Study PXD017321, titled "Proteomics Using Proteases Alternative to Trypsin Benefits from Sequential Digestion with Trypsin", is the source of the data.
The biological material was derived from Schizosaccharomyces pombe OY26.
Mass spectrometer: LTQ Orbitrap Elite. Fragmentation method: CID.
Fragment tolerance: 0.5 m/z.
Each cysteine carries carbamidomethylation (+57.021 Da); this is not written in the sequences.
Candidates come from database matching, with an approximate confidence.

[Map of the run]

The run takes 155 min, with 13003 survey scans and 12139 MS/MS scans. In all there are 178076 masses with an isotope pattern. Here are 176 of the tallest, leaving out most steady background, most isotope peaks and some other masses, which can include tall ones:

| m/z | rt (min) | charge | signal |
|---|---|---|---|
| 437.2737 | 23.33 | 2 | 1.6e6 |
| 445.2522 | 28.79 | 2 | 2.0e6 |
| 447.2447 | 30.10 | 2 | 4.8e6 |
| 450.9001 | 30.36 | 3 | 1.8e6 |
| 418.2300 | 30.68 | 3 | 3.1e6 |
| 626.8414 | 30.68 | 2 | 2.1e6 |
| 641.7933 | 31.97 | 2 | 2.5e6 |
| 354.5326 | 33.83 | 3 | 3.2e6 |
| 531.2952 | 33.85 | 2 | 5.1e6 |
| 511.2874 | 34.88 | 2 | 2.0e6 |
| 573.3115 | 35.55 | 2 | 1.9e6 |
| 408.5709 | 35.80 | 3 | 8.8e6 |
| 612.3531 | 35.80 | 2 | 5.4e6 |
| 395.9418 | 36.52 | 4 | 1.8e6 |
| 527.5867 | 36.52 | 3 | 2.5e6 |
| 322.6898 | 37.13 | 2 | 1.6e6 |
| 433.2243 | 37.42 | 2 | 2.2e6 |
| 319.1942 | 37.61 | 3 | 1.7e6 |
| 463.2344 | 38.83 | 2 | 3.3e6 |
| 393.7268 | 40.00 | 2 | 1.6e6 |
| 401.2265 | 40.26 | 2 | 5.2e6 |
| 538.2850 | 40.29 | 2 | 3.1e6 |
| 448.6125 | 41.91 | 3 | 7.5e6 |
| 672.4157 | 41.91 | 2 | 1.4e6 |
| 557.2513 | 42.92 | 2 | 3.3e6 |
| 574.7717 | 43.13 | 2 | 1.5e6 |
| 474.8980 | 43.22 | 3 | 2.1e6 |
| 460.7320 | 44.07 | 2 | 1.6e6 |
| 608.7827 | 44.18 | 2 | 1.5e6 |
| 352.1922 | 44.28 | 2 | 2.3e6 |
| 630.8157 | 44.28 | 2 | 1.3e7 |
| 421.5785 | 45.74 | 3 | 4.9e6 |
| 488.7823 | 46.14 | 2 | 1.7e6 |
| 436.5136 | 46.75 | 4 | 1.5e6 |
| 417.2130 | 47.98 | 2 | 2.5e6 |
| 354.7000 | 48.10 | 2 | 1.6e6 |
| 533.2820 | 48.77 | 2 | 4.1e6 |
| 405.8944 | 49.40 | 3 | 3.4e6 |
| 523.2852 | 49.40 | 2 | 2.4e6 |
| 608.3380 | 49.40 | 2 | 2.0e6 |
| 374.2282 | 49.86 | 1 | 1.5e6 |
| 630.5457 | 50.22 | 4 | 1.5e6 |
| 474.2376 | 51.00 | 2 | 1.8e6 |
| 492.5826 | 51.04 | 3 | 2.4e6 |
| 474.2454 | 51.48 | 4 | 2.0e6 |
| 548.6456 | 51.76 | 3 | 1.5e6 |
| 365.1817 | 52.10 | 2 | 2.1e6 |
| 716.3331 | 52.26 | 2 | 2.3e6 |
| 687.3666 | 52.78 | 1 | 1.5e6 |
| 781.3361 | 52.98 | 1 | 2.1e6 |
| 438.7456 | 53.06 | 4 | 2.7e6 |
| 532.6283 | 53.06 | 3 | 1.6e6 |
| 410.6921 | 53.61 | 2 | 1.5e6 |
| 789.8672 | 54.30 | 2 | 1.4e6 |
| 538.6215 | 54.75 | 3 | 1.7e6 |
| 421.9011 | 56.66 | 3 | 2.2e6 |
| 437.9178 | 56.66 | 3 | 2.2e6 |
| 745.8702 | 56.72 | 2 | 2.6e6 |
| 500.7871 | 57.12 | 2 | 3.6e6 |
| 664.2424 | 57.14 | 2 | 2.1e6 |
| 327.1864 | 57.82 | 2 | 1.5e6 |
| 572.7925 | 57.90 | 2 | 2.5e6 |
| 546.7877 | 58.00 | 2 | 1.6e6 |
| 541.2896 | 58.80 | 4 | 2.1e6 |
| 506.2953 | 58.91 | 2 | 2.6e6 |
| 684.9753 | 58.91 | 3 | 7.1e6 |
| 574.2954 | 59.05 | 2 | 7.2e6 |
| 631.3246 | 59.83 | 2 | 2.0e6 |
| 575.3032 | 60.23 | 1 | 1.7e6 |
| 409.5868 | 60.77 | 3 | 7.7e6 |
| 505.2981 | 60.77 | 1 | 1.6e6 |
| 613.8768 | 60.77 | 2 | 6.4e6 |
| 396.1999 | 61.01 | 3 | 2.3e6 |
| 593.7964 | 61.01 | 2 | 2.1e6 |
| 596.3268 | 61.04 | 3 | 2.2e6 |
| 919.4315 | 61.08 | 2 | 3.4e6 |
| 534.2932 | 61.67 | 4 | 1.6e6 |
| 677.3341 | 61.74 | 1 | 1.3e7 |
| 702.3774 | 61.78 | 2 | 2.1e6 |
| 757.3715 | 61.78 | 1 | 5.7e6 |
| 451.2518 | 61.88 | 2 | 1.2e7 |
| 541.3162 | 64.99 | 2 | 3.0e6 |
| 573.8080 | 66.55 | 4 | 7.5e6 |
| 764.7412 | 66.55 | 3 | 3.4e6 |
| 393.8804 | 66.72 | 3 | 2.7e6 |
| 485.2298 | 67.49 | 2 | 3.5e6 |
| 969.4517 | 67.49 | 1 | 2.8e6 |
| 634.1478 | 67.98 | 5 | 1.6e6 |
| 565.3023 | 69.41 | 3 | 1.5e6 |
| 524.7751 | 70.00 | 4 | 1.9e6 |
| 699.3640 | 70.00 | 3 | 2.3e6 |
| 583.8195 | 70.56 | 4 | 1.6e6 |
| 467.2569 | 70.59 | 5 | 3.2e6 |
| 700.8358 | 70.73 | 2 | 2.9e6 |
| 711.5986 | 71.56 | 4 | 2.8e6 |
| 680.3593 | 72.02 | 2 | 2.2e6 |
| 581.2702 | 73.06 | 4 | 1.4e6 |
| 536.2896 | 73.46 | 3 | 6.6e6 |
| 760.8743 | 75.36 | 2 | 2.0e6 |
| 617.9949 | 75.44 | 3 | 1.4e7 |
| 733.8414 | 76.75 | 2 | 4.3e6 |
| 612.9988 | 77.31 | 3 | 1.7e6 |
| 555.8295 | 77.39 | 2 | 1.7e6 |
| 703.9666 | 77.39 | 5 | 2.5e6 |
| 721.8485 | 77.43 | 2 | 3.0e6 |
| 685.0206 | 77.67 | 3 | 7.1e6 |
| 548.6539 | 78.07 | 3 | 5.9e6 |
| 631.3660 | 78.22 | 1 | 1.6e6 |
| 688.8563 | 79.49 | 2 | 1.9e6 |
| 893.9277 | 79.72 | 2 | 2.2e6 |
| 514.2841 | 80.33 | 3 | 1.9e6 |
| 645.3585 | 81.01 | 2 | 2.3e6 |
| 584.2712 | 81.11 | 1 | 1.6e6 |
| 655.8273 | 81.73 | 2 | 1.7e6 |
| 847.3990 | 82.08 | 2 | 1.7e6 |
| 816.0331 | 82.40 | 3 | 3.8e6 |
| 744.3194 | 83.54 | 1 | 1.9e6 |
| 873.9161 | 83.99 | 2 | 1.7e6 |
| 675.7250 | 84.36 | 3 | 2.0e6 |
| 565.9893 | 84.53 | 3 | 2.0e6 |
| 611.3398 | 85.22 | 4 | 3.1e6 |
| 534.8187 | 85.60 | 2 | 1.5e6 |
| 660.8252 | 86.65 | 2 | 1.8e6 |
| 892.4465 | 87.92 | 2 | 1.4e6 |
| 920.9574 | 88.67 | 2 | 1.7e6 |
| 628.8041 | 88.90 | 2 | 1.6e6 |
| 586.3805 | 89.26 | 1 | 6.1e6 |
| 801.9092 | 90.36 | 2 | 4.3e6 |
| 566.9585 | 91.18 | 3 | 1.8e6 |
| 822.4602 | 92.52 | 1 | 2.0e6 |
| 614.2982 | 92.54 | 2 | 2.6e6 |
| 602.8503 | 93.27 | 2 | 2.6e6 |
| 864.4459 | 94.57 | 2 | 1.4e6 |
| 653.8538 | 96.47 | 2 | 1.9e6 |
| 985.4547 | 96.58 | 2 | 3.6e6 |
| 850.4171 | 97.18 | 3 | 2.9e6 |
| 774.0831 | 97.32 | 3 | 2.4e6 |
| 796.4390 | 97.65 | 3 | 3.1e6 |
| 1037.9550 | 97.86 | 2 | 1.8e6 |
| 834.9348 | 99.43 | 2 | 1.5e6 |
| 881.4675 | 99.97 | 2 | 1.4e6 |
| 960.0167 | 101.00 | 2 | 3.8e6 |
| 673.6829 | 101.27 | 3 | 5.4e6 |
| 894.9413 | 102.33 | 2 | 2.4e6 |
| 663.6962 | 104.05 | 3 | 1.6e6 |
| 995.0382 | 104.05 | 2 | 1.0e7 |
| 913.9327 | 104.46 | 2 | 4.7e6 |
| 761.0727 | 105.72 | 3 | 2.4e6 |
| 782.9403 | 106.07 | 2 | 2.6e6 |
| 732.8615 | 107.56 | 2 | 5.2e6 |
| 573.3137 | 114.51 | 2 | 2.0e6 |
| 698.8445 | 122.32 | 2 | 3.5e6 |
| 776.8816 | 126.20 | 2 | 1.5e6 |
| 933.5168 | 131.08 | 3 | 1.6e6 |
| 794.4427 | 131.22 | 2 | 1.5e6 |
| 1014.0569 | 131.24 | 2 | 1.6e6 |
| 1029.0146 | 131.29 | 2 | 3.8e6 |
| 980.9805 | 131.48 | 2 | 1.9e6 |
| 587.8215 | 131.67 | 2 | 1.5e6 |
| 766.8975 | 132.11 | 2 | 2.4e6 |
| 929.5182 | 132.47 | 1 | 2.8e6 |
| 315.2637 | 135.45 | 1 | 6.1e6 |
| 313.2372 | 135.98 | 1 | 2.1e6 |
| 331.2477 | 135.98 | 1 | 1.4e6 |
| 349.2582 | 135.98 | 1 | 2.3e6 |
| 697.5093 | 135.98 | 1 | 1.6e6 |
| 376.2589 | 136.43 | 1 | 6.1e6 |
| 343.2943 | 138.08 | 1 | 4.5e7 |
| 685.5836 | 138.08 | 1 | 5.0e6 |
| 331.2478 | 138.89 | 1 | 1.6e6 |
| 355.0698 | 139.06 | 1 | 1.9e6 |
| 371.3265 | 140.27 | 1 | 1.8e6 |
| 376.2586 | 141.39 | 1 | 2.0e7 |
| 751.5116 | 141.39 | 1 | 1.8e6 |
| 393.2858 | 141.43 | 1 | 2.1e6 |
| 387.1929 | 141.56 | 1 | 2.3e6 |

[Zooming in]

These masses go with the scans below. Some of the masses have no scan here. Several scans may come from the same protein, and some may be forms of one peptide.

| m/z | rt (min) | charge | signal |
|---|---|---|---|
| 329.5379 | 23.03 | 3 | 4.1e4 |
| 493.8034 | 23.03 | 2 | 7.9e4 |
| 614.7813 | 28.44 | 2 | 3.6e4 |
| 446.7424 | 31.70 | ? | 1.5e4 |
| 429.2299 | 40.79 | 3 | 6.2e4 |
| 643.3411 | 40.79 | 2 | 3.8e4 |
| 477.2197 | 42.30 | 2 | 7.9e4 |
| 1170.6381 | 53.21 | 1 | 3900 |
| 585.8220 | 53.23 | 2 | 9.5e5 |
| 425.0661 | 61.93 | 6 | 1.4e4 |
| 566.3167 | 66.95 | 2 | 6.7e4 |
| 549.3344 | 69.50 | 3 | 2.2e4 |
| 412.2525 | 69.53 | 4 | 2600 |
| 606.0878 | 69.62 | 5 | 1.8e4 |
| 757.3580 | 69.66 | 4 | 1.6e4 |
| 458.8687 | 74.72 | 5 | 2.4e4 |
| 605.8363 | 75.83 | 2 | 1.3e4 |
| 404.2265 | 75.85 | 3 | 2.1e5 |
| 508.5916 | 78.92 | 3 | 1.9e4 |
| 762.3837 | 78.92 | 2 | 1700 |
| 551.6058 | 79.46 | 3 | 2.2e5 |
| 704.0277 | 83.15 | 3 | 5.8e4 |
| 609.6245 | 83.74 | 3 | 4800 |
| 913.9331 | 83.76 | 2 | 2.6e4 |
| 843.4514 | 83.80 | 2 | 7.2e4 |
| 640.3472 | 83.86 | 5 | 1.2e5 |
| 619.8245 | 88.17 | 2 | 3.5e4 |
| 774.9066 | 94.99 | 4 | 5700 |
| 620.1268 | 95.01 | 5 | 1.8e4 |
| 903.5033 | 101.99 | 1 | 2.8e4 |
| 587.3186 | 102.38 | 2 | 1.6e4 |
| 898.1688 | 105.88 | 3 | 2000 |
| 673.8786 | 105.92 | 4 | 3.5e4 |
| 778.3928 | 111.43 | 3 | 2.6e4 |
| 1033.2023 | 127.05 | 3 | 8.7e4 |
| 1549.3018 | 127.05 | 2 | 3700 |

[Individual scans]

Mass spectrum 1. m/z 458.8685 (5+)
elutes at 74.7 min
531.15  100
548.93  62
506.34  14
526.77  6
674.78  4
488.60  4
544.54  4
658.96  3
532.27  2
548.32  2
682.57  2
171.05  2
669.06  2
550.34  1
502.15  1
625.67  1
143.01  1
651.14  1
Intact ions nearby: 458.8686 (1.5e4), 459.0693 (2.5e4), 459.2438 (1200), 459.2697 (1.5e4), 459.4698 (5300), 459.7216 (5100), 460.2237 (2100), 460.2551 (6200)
Identified fragments:
674.78 → y18³⁺
First choice: VAVAGRVLGLRTAGNKLRFYE
ID confidence: toss-up, 60%

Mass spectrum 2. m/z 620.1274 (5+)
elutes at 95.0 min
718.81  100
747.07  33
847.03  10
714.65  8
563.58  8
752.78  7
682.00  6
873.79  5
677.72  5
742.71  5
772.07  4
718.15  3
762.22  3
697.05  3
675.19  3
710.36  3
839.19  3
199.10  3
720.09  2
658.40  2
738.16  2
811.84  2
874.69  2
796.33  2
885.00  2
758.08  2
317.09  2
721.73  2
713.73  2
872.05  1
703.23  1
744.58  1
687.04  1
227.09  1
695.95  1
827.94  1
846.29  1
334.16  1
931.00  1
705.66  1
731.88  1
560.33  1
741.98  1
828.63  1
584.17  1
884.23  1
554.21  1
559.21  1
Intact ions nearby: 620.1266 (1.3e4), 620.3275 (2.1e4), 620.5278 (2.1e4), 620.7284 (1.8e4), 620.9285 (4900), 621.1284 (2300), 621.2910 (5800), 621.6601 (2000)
Identified fragments:
199.10 → a2
563.58 → y10²⁺
720.09 → y19³⁺
847.03 → b24³⁺
First choice: LLSGLVKDLTGSYKVPYHPEGPEGPKWE
ID confidence: very likely, 95%

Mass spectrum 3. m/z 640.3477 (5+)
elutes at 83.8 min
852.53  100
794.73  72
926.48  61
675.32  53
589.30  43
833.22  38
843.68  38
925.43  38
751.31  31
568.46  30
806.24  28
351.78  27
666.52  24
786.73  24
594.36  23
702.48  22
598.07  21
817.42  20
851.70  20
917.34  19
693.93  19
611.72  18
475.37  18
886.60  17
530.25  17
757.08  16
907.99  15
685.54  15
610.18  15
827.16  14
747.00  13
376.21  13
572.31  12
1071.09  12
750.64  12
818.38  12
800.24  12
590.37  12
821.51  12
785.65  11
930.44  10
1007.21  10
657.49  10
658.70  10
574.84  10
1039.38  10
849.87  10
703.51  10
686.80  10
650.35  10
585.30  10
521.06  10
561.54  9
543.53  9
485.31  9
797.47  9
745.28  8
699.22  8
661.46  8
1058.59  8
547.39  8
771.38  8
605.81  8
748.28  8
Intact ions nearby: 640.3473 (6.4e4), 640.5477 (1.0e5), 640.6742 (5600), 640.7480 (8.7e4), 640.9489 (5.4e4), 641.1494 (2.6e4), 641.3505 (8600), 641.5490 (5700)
Identified fragments: none made
First choice: not identified

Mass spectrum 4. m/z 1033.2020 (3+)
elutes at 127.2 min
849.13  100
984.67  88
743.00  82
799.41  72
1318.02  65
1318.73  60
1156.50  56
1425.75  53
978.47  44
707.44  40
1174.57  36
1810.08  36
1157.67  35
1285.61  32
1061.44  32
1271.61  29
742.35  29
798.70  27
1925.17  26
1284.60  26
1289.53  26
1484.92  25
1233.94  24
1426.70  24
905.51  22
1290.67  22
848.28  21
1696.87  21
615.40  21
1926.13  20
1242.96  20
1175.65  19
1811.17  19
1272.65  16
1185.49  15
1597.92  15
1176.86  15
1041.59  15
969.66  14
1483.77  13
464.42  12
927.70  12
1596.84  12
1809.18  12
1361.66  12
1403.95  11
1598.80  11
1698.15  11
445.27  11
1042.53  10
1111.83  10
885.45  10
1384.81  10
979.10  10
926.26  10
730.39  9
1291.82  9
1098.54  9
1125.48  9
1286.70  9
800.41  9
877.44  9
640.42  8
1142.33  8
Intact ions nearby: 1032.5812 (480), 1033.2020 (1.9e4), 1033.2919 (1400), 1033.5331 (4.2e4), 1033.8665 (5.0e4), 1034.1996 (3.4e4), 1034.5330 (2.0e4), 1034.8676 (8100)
Identified fragments:
464.42 → y4
615.40 → b5
742.35 → b14²⁺ or y14-H2O²⁺
799.41 → b15²⁺
848.28 → b16²⁺
877.44 → y8
885.45 → b8
978.47 → y9
1156.50 → y22²⁺
1174.57 → y11
1175.65 → y11 iso1
1185.49 → b11 or y23²⁺
1271.61 → y12-H2O
1272.65 → y12-H2O iso1
1284.60 → b12
1289.53 → y12
1290.67 → y12 iso1
1318.02 → b25²⁺
1361.66 → b26²⁺
1384.81 → y13-H2O or a13
1483.77 → b14
1484.92 → y28²⁺
1596.84 → b15
First choice: [+42.0106]-SEEQVNGVTQAVKALVLDPVTGEQVSKTE
ID confidence: near certain, 99%

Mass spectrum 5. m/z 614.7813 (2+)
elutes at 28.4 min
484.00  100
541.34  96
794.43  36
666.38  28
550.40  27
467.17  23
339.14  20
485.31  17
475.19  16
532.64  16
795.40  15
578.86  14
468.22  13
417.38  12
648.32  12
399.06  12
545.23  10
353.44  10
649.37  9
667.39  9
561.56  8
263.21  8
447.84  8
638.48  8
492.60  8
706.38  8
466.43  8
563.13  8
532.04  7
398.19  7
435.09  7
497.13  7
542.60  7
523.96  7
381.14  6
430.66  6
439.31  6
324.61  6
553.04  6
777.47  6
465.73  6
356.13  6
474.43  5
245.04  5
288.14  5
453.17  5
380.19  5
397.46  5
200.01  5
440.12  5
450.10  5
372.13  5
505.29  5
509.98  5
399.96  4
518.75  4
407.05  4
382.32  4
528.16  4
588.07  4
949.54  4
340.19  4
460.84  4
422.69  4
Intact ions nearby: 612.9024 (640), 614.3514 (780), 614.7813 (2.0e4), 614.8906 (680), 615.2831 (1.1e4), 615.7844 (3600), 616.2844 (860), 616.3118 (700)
Identified fragments:
245.04 → y2-H2O
263.21 → y2
339.14 → b3
435.09 → y4
439.31 → a4
467.17 → b4
484.00 → b9²⁺
541.34 → b10²⁺
545.23 → y5-H2O
550.40 → y10-H2O²⁺
563.13 → y5
648.32 → b6-H2O
666.38 → b6
667.39 → b6 iso1
777.47 → b7-NH3
794.43 → b7
795.40 → b7 iso1
949.54 → b9-NH3
First choice: [-17.0265]-QARQKAQGDDE
ID confidence: near certain, 99%

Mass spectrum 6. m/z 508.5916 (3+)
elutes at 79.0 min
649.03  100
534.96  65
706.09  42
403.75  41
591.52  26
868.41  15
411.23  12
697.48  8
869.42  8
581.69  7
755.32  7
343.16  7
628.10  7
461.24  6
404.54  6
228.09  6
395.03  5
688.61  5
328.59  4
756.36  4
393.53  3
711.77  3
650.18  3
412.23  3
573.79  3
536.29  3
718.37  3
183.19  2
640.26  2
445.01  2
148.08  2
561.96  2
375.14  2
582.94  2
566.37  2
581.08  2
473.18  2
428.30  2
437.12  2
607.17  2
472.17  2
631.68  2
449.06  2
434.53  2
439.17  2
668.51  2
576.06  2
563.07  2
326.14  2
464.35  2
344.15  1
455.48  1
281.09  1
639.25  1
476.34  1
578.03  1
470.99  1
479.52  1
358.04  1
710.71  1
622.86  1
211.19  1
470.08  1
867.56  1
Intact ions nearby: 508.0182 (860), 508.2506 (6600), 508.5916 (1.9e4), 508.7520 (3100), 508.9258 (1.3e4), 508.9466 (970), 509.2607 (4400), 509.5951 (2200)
Identified fragments:
148.08 → y1
228.09 → b2
343.16 → b3
403.75 → y6²⁺
461.24 → y7²⁺
534.96 → y8²⁺
591.52 → y9²⁺
649.03 → y10²⁺
706.09 → y11²⁺
718.37 → b6
First choice: LNDIFDQRARFE
ID confidence: near certain, 99%

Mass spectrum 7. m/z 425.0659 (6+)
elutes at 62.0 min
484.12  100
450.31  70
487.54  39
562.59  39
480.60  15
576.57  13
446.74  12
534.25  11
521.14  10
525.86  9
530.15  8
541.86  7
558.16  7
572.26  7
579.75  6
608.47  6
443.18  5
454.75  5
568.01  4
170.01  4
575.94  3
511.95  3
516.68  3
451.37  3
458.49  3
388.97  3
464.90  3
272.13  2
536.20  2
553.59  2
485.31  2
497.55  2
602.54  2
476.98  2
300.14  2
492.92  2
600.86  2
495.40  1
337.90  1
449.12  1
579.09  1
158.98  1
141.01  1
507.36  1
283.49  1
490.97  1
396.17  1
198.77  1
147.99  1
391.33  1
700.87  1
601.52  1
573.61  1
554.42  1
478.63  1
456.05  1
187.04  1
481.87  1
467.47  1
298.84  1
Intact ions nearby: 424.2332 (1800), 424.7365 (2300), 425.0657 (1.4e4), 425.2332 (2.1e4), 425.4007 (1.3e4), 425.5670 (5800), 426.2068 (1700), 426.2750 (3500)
Identified fragments: none made
First choice: not identified

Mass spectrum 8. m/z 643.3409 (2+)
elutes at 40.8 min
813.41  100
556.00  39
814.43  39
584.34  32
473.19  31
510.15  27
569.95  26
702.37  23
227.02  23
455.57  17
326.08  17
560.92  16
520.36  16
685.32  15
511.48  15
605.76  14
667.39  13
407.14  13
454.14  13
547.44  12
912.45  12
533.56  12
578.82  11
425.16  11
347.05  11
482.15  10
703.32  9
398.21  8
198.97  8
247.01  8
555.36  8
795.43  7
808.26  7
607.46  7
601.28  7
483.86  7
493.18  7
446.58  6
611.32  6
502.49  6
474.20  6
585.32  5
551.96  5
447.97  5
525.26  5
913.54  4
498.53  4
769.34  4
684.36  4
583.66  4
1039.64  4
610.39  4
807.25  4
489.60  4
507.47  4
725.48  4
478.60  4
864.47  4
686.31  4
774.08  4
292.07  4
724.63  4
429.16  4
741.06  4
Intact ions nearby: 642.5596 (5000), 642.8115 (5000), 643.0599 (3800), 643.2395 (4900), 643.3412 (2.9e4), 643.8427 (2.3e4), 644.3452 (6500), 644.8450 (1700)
Identified fragments:
247.01 → y2
398.21 → b4
407.14 → b8²⁺ or y7-H2O²⁺
473.19 → y4
474.20 → y4 iso1
520.36 → b10²⁺
569.95 → b11²⁺
584.34 → b6
585.32 → b6 iso1
601.28 → y5
605.76 → y11-H2O²⁺
667.39 → b7-H2O
684.36 → y6-H2O
685.32 → b7
686.31 → b7 iso1
702.37 → y6
703.32 → y6 iso1
795.43 → b8-H2O
813.41 → b8
814.43 → b8 iso1
1039.64 → b10
First choice: GLARGETKPEVE
ID confidence: near certain, 99%

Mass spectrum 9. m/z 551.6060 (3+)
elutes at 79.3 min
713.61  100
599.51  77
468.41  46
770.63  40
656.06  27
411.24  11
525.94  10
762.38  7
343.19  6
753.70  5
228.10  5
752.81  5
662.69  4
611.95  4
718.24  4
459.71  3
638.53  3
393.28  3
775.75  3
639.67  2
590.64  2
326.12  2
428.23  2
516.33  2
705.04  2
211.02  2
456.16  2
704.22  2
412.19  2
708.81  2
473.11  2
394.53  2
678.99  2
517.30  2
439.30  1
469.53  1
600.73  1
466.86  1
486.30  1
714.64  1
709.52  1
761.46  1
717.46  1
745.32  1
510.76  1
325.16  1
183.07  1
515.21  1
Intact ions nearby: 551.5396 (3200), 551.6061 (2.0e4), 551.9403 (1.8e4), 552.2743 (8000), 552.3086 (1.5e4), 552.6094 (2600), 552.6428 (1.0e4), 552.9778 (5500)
Compared with scan 6, the neutral mass is about 129.04 Da heavier. Recurring here: that scan's b2, b3 and b6. Moved by the same mass, divided by the ion's charge: that scan's y6²⁺ to 468.41 (y7²⁺ here), y7²⁺ to 525.94 (y8²⁺ here), y8²⁺ to 599.51 (y9²⁺ here), y9²⁺ to 656.06 (y10²⁺ here), y10²⁺ to 713.61 (y11²⁺ here).
Identified fragments:
211.02 → b2-NH3
228.10 → b2
343.19 → b3
428.23 → a4
468.41 → y7²⁺
525.94 → y8²⁺
599.51 → y9²⁺
656.06 → y10²⁺
713.61 → y11²⁺
718.24 → b6
753.70 → b12²⁺
770.63 → y12²⁺
First choice: LNDIFDQRARFEE
ID confidence: near certain, 99%

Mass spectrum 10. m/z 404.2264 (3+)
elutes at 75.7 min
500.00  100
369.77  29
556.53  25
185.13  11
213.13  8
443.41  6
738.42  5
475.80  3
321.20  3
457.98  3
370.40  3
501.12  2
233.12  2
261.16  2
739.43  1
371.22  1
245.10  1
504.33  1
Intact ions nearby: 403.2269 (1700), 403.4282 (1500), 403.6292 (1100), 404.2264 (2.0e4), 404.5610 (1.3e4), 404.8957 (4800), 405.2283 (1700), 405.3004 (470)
Identified fragments:
185.13 → a2
213.13 → b2
245.10 → y2
321.20 → y5²⁺
369.77 → y6²⁺
443.41 → y7²⁺
500.00 → y8²⁺
556.53 → y9²⁺
738.42 → y6
739.43 → y6 iso1
First choice: VLLFPHMKPE
ID confidence: near certain, 99%

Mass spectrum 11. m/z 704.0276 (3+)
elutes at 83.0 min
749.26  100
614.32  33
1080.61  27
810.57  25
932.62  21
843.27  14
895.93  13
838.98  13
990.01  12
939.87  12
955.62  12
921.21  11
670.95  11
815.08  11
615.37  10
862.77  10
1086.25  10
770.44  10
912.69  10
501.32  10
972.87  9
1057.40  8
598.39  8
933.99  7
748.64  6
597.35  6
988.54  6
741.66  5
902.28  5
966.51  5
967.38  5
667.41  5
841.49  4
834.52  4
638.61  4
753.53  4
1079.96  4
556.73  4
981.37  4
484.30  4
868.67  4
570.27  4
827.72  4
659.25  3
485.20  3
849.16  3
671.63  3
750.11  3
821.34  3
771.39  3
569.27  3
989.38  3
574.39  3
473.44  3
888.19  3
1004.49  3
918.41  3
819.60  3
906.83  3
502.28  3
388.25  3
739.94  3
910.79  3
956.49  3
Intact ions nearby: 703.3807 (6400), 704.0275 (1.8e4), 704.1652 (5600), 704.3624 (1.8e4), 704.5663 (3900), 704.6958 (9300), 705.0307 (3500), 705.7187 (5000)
Identified fragments: none made
First choice: no peptide assigned

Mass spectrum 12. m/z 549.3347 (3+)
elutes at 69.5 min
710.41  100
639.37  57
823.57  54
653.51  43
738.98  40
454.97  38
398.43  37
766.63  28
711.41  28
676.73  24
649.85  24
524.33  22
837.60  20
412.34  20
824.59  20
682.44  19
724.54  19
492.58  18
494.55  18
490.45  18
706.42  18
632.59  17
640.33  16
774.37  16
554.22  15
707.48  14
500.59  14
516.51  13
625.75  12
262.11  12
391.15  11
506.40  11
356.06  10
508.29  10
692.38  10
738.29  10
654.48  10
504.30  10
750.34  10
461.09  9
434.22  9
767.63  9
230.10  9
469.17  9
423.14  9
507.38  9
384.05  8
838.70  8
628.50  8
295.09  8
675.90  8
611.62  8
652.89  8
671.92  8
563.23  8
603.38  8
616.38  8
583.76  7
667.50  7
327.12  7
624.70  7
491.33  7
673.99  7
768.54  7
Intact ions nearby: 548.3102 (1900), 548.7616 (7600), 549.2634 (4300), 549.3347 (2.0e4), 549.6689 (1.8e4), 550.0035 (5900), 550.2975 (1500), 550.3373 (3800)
Identified fragments:
295.09 → y2
356.06 → b7²⁺ or y6²⁺
423.14 → y3
454.97 → y12³⁺
469.17 → b9²⁺ or y8²⁺
524.33 → y4
603.38 → b12-H2O²⁺
639.37 → y5
640.33 → y5 iso1
667.50 → b13-H2O²⁺
676.73 → b13²⁺
692.38 → y6-H2O
710.41 → y6
711.41 → y6 iso1
823.57 → y7 or b8
First choice: VALKKGIIIADTKFE
ID confidence: near certain, 99%

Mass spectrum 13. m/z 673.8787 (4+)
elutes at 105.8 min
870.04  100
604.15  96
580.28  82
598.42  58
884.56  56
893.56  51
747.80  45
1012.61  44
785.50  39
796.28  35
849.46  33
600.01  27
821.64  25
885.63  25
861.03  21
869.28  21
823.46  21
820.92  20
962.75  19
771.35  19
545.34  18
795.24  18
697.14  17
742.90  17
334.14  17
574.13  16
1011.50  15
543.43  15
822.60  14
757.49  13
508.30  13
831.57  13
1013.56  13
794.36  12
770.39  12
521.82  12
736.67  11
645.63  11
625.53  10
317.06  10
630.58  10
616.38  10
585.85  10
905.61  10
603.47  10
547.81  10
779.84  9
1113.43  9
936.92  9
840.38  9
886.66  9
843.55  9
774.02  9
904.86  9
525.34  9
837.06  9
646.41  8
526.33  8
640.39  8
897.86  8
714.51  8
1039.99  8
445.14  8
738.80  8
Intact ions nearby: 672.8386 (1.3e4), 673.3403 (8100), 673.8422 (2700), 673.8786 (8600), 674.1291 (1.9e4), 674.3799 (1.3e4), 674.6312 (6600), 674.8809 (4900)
Identified fragments:
580.28 → y15³⁺
604.15 → y16³⁺
697.14 → y12²⁺
747.80 → y13²⁺
771.35 → b14²⁺
785.50 → y21³⁺
794.36 → y6
820.92 → y14²⁺
849.46 → b23³⁺
884.56 → b8
885.63 → b8 iso1
962.75 → y17²⁺
1113.43 → y20²⁺
First choice: [+42.0106]-ALLKTSLDAPFTKIATGKVRDLYE
ID confidence: near certain, 99%

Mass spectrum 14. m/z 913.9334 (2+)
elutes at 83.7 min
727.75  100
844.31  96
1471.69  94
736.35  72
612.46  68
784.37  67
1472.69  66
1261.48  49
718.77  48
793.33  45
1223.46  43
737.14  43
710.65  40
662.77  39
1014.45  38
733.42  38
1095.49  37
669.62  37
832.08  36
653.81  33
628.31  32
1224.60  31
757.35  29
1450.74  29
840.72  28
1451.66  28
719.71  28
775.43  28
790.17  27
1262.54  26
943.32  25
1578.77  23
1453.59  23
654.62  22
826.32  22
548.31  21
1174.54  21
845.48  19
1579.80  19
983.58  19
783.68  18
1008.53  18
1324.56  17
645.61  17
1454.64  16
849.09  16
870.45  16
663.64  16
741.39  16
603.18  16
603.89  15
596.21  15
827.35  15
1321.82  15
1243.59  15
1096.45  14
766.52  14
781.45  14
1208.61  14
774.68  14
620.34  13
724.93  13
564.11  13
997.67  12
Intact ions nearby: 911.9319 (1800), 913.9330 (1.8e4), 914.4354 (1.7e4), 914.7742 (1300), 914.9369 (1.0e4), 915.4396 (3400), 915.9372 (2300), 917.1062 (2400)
Identified fragments:
548.31 → b5-H2O
603.18 → y5-NH3
620.34 → y5
736.35 → y13²⁺
757.35 → y6
790.17 → b14²⁺
826.32 → y7-H2O
844.31 → y7
845.48 → y7 iso1
943.32 → y8
983.58 → b9
1014.45 → y9
1174.54 → y10
1261.48 → y11
1262.54 → y11 iso1
1321.82 → b12
1450.74 → b13
1451.66 → b13 iso1
1471.69 → y13
1472.69 → y13 iso1
1578.77 → b14
1579.80 → b14 iso1
First choice: LEIPISCAVSHNEQTE
ID confidence: near certain, 99%

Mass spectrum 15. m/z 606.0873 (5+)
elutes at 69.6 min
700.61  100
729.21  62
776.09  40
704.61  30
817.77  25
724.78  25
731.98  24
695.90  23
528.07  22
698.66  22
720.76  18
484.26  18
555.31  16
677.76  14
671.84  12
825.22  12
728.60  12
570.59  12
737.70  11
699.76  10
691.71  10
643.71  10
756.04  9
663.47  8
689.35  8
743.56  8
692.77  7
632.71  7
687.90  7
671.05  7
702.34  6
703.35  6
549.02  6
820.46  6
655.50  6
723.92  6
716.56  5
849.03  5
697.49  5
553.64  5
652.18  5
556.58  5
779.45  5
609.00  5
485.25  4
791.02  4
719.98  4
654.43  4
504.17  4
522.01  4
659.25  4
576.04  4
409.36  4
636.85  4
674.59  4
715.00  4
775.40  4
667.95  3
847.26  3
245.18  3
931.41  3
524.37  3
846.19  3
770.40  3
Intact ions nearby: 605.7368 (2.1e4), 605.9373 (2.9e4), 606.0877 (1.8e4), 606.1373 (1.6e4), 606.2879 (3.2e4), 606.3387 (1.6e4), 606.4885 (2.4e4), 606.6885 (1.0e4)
Identified fragments:
484.26 → y4
485.25 → y4 iso1
555.31 → y5
570.59 → b15³⁺
691.71 → b12²⁺
702.34 → y6
704.61 → b19³⁺
723.92 → y13²⁺
737.70 → b20³⁺
776.09 → b21³⁺
791.02 → b14²⁺
First choice: IHADGKKLQVMCQAQDADTVDFAAQHE
ID confidence: very likely, 90%

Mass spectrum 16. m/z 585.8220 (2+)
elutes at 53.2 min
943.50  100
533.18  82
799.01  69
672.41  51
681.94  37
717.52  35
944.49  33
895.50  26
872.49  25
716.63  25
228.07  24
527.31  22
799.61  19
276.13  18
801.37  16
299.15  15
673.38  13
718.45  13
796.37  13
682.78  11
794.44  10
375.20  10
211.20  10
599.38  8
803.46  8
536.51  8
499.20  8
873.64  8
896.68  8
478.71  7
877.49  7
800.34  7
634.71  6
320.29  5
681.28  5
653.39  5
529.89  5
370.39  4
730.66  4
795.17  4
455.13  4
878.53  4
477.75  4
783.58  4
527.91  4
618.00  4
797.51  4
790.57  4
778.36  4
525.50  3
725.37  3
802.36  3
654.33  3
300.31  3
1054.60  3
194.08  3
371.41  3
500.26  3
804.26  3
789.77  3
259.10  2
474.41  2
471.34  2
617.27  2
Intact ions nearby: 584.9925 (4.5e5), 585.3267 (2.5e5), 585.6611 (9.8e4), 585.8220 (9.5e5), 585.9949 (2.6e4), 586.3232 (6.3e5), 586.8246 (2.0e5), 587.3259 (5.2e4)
Identified fragments:
211.20 → b2-NH3
228.07 → b2
259.10 → y2-NH3
276.13 → y2
299.15 → b3
375.20 → y3
474.41 → y4
499.20 → b5
500.26 → b5 iso1
527.31 → y10-H2O²⁺
536.51 → y10²⁺
672.41 → y6
673.38 → y6 iso1
778.36 → b8-H2O
796.37 → b8
797.51 → b8 iso1
801.37 → y7
802.36 → y7 iso1
872.49 → y8
873.64 → y8 iso1
877.49 → b9-H2O
895.50 → b9
896.68 → b9 iso1
943.50 → y9
944.49 → y9 iso1
1054.60 → y10-NH3
First choice: VQAAEPTVVKE
ID confidence: near certain, 99%

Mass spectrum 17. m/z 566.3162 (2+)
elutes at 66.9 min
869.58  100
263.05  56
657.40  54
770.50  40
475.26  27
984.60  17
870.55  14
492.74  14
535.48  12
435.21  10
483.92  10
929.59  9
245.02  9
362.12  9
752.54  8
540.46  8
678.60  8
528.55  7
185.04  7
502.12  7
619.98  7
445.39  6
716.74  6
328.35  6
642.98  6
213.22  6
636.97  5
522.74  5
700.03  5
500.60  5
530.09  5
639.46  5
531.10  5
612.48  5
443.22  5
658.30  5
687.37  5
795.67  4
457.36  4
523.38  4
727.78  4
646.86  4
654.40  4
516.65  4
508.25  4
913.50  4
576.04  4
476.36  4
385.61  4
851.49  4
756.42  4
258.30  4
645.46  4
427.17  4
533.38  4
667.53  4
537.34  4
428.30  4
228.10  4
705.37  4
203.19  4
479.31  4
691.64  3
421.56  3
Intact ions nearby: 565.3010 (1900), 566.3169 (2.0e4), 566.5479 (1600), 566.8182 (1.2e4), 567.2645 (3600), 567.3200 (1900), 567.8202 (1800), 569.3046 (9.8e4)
Identified fragments:
185.04 → b2-H2O
203.19 → b2
245.02 → y2-H2O
263.05 → y2
362.12 → y3
427.17 → b4-H2O
435.21 → b8²⁺
445.39 → b4
475.26 → y4
476.36 → y4 iso1
483.92 → b9-H2O²⁺
492.74 → b9²⁺
540.46 → b5-H2O
639.46 → b6-H2O
657.40 → b6
658.30 → b6 iso1
687.37 → y6
752.54 → b7-H2O
770.50 → b7
851.49 → b8-H2O
869.58 → b8
870.55 → b8 iso1
929.59 → y8
984.60 → b9
First choice: TTNKIVLVDE
ID confidence: near certain, 99%

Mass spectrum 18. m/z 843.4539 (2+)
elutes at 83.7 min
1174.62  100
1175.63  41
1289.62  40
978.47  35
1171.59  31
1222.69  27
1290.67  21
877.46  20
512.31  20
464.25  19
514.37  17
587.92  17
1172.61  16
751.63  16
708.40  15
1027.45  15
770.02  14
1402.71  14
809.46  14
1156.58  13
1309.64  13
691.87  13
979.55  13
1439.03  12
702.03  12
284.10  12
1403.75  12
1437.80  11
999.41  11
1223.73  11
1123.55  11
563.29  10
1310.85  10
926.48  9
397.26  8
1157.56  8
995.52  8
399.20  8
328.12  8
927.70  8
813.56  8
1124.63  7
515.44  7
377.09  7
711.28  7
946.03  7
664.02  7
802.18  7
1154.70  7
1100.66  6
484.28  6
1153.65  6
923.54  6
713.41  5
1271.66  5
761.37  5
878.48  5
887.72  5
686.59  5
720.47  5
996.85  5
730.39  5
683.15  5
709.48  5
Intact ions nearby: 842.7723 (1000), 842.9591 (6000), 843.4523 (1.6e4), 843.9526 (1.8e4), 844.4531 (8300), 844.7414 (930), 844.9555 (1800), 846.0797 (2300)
Against scan 4, the neutral mass is about 1411.69 Da lighter. Recurring here: that scan's y4, y8, y9, y11 and y12.
Identified fragments:
284.10 → b3
377.09 → y3
397.26 → b4
464.25 → y4
484.28 → a5
512.31 → b5
563.29 → y5
587.92 → y11²⁺
702.03 → y13²⁺
708.40 → b7
709.48 → b7 iso1
751.63 → y14²⁺
770.02 → b15²⁺
809.46 → b8
877.46 → y8
878.48 → y8 iso1
978.47 → y9
979.55 → y9 iso1
995.52 → b10
1123.55 → b11
1124.63 → b11 iso1
1156.58 → y11-H2O
1174.62 → y11
1175.63 → y11 iso1
1222.69 → b12
1223.73 → b12 iso1
1271.66 → y12-H2O
1289.62 → y12
1290.67 → y12 iso1
1309.64 → b13
1402.71 → y13
1403.75 → y13 iso1
1437.80 → b14
First choice: ALVLDPVTGEQVSKTE
ID confidence: near certain, 99%

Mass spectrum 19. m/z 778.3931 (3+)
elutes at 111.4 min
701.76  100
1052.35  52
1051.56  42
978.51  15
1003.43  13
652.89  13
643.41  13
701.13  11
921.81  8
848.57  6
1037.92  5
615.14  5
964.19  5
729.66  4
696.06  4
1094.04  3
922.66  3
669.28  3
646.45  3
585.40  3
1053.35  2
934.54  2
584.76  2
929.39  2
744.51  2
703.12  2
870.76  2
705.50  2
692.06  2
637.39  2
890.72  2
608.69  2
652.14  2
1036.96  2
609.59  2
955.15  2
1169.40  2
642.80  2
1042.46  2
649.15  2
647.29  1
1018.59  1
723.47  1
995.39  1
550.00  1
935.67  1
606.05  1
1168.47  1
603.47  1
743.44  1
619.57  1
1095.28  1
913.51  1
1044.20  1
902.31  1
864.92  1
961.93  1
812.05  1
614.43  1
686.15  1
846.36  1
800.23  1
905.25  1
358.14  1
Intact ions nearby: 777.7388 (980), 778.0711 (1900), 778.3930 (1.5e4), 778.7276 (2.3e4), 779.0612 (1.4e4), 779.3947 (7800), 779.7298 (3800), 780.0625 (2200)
Identified fragments:
669.28 → y17³⁺
701.76 → y18³⁺
934.54 → y8
935.67 → y8 iso1
1003.43 → y17²⁺
1051.56 → y18²⁺
First choice: CAPPQTCSRLLDKLVGEFIE
ID confidence: very likely, 90%

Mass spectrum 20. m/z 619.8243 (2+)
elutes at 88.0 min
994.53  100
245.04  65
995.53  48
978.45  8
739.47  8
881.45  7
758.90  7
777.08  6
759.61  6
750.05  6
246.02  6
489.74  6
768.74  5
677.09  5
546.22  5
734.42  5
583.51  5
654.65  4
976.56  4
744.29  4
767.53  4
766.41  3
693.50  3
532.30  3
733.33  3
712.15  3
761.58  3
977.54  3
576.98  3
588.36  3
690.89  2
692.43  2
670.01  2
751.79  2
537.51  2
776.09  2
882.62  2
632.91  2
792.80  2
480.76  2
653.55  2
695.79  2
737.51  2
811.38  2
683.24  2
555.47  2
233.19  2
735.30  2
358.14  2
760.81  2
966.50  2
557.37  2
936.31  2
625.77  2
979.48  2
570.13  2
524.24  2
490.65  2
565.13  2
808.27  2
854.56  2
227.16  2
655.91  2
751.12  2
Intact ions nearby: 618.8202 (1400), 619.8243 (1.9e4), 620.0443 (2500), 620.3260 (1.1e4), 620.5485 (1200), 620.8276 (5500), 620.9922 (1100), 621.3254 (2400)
Identified fragments:
233.19 → a2
245.04 → y2
489.74 → y9²⁺
744.29 → y7
766.41 → b7
976.56 → b9-H2O
977.54 → b9-H2O iso1
978.45 → y9
979.48 → y9 iso1
994.53 → b9
995.53 → b9 iso1
First choice: IFPHGTIDIPE
ID confidence: near certain, 99%

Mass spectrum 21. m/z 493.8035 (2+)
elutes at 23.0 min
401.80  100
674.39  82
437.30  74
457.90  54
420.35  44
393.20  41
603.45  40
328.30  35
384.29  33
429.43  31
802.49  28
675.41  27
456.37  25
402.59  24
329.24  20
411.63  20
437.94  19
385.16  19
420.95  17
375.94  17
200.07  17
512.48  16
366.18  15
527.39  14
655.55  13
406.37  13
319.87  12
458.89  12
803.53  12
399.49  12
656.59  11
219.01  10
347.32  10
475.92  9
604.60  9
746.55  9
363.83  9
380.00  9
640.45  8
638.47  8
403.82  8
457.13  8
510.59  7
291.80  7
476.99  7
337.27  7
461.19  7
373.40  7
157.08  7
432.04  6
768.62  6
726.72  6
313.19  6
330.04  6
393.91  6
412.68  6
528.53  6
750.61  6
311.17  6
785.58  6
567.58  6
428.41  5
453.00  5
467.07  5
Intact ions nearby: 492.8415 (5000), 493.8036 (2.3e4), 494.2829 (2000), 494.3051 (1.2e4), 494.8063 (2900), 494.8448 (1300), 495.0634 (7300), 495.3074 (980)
Identified fragments:
157.08 → a2
219.01 → y2
313.19 → b3
347.32 → y3
366.18 → b4-H2O
384.29 → b4
401.80 → y7²⁺
420.35 → b8²⁺
437.30 → y8²⁺
512.48 → b5
603.45 → y5
604.60 → y5 iso1
640.45 → b6
674.39 → y6
675.41 → y6 iso1
750.61 → b7-H2O
768.62 → b7
785.58 → y7-NH3
802.49 → y7
803.53 → y7 iso1
First choice: LAKAKKQAE
ID confidence: near certain, 99%

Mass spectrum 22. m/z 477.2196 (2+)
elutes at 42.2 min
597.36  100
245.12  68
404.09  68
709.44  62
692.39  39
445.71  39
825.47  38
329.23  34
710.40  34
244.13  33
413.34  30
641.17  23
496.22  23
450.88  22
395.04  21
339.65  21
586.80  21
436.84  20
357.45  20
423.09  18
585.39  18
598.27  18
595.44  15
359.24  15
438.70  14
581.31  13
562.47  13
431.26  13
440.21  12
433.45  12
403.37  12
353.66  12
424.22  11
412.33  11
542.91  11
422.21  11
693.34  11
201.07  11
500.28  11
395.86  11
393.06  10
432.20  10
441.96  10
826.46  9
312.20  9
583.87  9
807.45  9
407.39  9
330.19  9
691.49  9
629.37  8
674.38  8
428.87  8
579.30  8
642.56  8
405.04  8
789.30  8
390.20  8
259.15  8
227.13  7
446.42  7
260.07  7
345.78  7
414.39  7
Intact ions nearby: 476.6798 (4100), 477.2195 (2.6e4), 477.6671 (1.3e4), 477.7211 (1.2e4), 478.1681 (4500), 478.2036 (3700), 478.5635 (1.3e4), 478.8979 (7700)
Identified fragments:
244.13 → b3
245.12 → y2
359.24 → y3
413.34 → y7²⁺
496.22 → y4
579.30 → y5-H2O
595.44 → b6
597.36 → y5
598.27 → y5 iso1
691.49 → b7-H2O
692.39 → b7-NH3 or y6-H2O
709.44 → b7
710.40 → y6
789.30 → b8-NH3
807.45 → y7-H2O
825.47 → y7
826.46 → y7 iso1
First choice: GADLTHNPE
ID confidence: near certain, 99%

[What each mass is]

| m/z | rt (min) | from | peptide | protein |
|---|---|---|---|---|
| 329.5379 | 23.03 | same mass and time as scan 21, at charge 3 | LAKAKKQAE | krs1 |
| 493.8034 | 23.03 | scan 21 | LAKAKKQAE | krs1 |
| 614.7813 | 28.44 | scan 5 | [-17.0265]-QARQKAQGDDE | krs1 |
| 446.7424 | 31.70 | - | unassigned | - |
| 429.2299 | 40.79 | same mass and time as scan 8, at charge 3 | GLARGETKPEVE | krs1 |
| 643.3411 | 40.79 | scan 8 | GLARGETKPEVE | krs1 |
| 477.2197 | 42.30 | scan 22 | GADLTHNPE | krs1 |
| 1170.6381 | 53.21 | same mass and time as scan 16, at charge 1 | VQAAEPTVVKE | krs1 |
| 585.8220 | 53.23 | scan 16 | VQAAEPTVVKE | krs1 |
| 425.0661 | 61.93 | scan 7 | unassigned | - |
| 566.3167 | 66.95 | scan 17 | TTNKIVLVDE | ade7 |
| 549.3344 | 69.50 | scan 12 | VALKKGIIIADTKFE | ade7 |
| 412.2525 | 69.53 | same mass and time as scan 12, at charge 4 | VALKKGIIIADTKFE | ade7 |
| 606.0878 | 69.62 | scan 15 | IHADGKKLQVMCQAQDADTVDFAAQHE | krs1 |
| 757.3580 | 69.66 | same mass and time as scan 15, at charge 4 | IHADGKKLQVMCQAQDADTVDFAAQHE | krs1 |
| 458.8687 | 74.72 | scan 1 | VAVAGRVLGLRTAGNKLRFYE (uncertain) | krs1, if the peptide is right |
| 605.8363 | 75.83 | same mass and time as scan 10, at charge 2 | VLLFPHMKPE | krs1 |
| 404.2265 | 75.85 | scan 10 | VLLFPHMKPE | krs1 |
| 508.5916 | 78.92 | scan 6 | LNDIFDQRARFE | krs1 |
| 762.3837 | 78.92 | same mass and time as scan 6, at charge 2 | LNDIFDQRARFE | krs1 |
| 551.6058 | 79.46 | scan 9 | LNDIFDQRARFEE | krs1 |
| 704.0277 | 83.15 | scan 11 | unassigned | - |
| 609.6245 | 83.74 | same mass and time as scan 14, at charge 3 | LEIPISCAVSHNEQTE | SPAC19D5.02c |
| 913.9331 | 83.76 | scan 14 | LEIPISCAVSHNEQTE | SPAC19D5.02c |
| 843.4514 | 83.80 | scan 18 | ALVLDPVTGEQVSKTE | krs1 |
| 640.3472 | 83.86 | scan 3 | unassigned | - |
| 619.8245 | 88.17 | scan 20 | IFPHGTIDIPE | SPAC19D5.02c |
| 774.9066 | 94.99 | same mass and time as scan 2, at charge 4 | LLSGLVKDLTGSYKVPYHPEGPEGPKWE | krs1 |
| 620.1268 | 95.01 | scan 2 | LLSGLVKDLTGSYKVPYHPEGPEGPKWE | krs1 |
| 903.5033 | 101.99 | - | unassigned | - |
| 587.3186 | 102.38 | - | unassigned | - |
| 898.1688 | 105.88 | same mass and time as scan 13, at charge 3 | [+42.0106]-ALLKTSLDAPFTKIATGKVRDLYE | ade7 |
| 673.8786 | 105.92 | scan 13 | [+42.0106]-ALLKTSLDAPFTKIATGKVRDLYE | ade7 |
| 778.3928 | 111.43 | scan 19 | CAPPQTCSRLLDKLVGEFIE | krs1 |
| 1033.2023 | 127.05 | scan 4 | [+42.0106]-SEEQVNGVTQAVKALVLDPVTGEQVSKTE | krs1 |
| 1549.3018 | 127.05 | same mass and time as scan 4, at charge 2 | [+42.0106]-SEEQVNGVTQAVKALVLDPVTGEQVSKTE | krs1 |

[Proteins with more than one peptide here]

- Scans 2, 4, 5, 6, 8, 9, 10, 15, 16, 18, 19, 21 and 22: 13 peptides of Lysine--tRNA ligase, cytoplasmic (krs1, Q9UUE6). These scans cover residues 2-30, 42-50, 114-125, 147-173, 330-338, 361-388, 438-457, 506-529 and 571-591 of its 591 residues. Scan 1 may belong here too.
- Scans 12, 13 and 17: 3 peptides of Phosphoribosylaminoimidazole-succinocarboxamide synthase (ade7, Q9UUB4). These scans cover residues 2-25, 198-212 and 218-227 of its 299 residues.
- Scans 14 and 20: 2 peptides of Uncharacterized protein C19D5.02c (SPAC19D5.02c, Q1K9B6). These scans cover residues 18-44 of its 223 residues.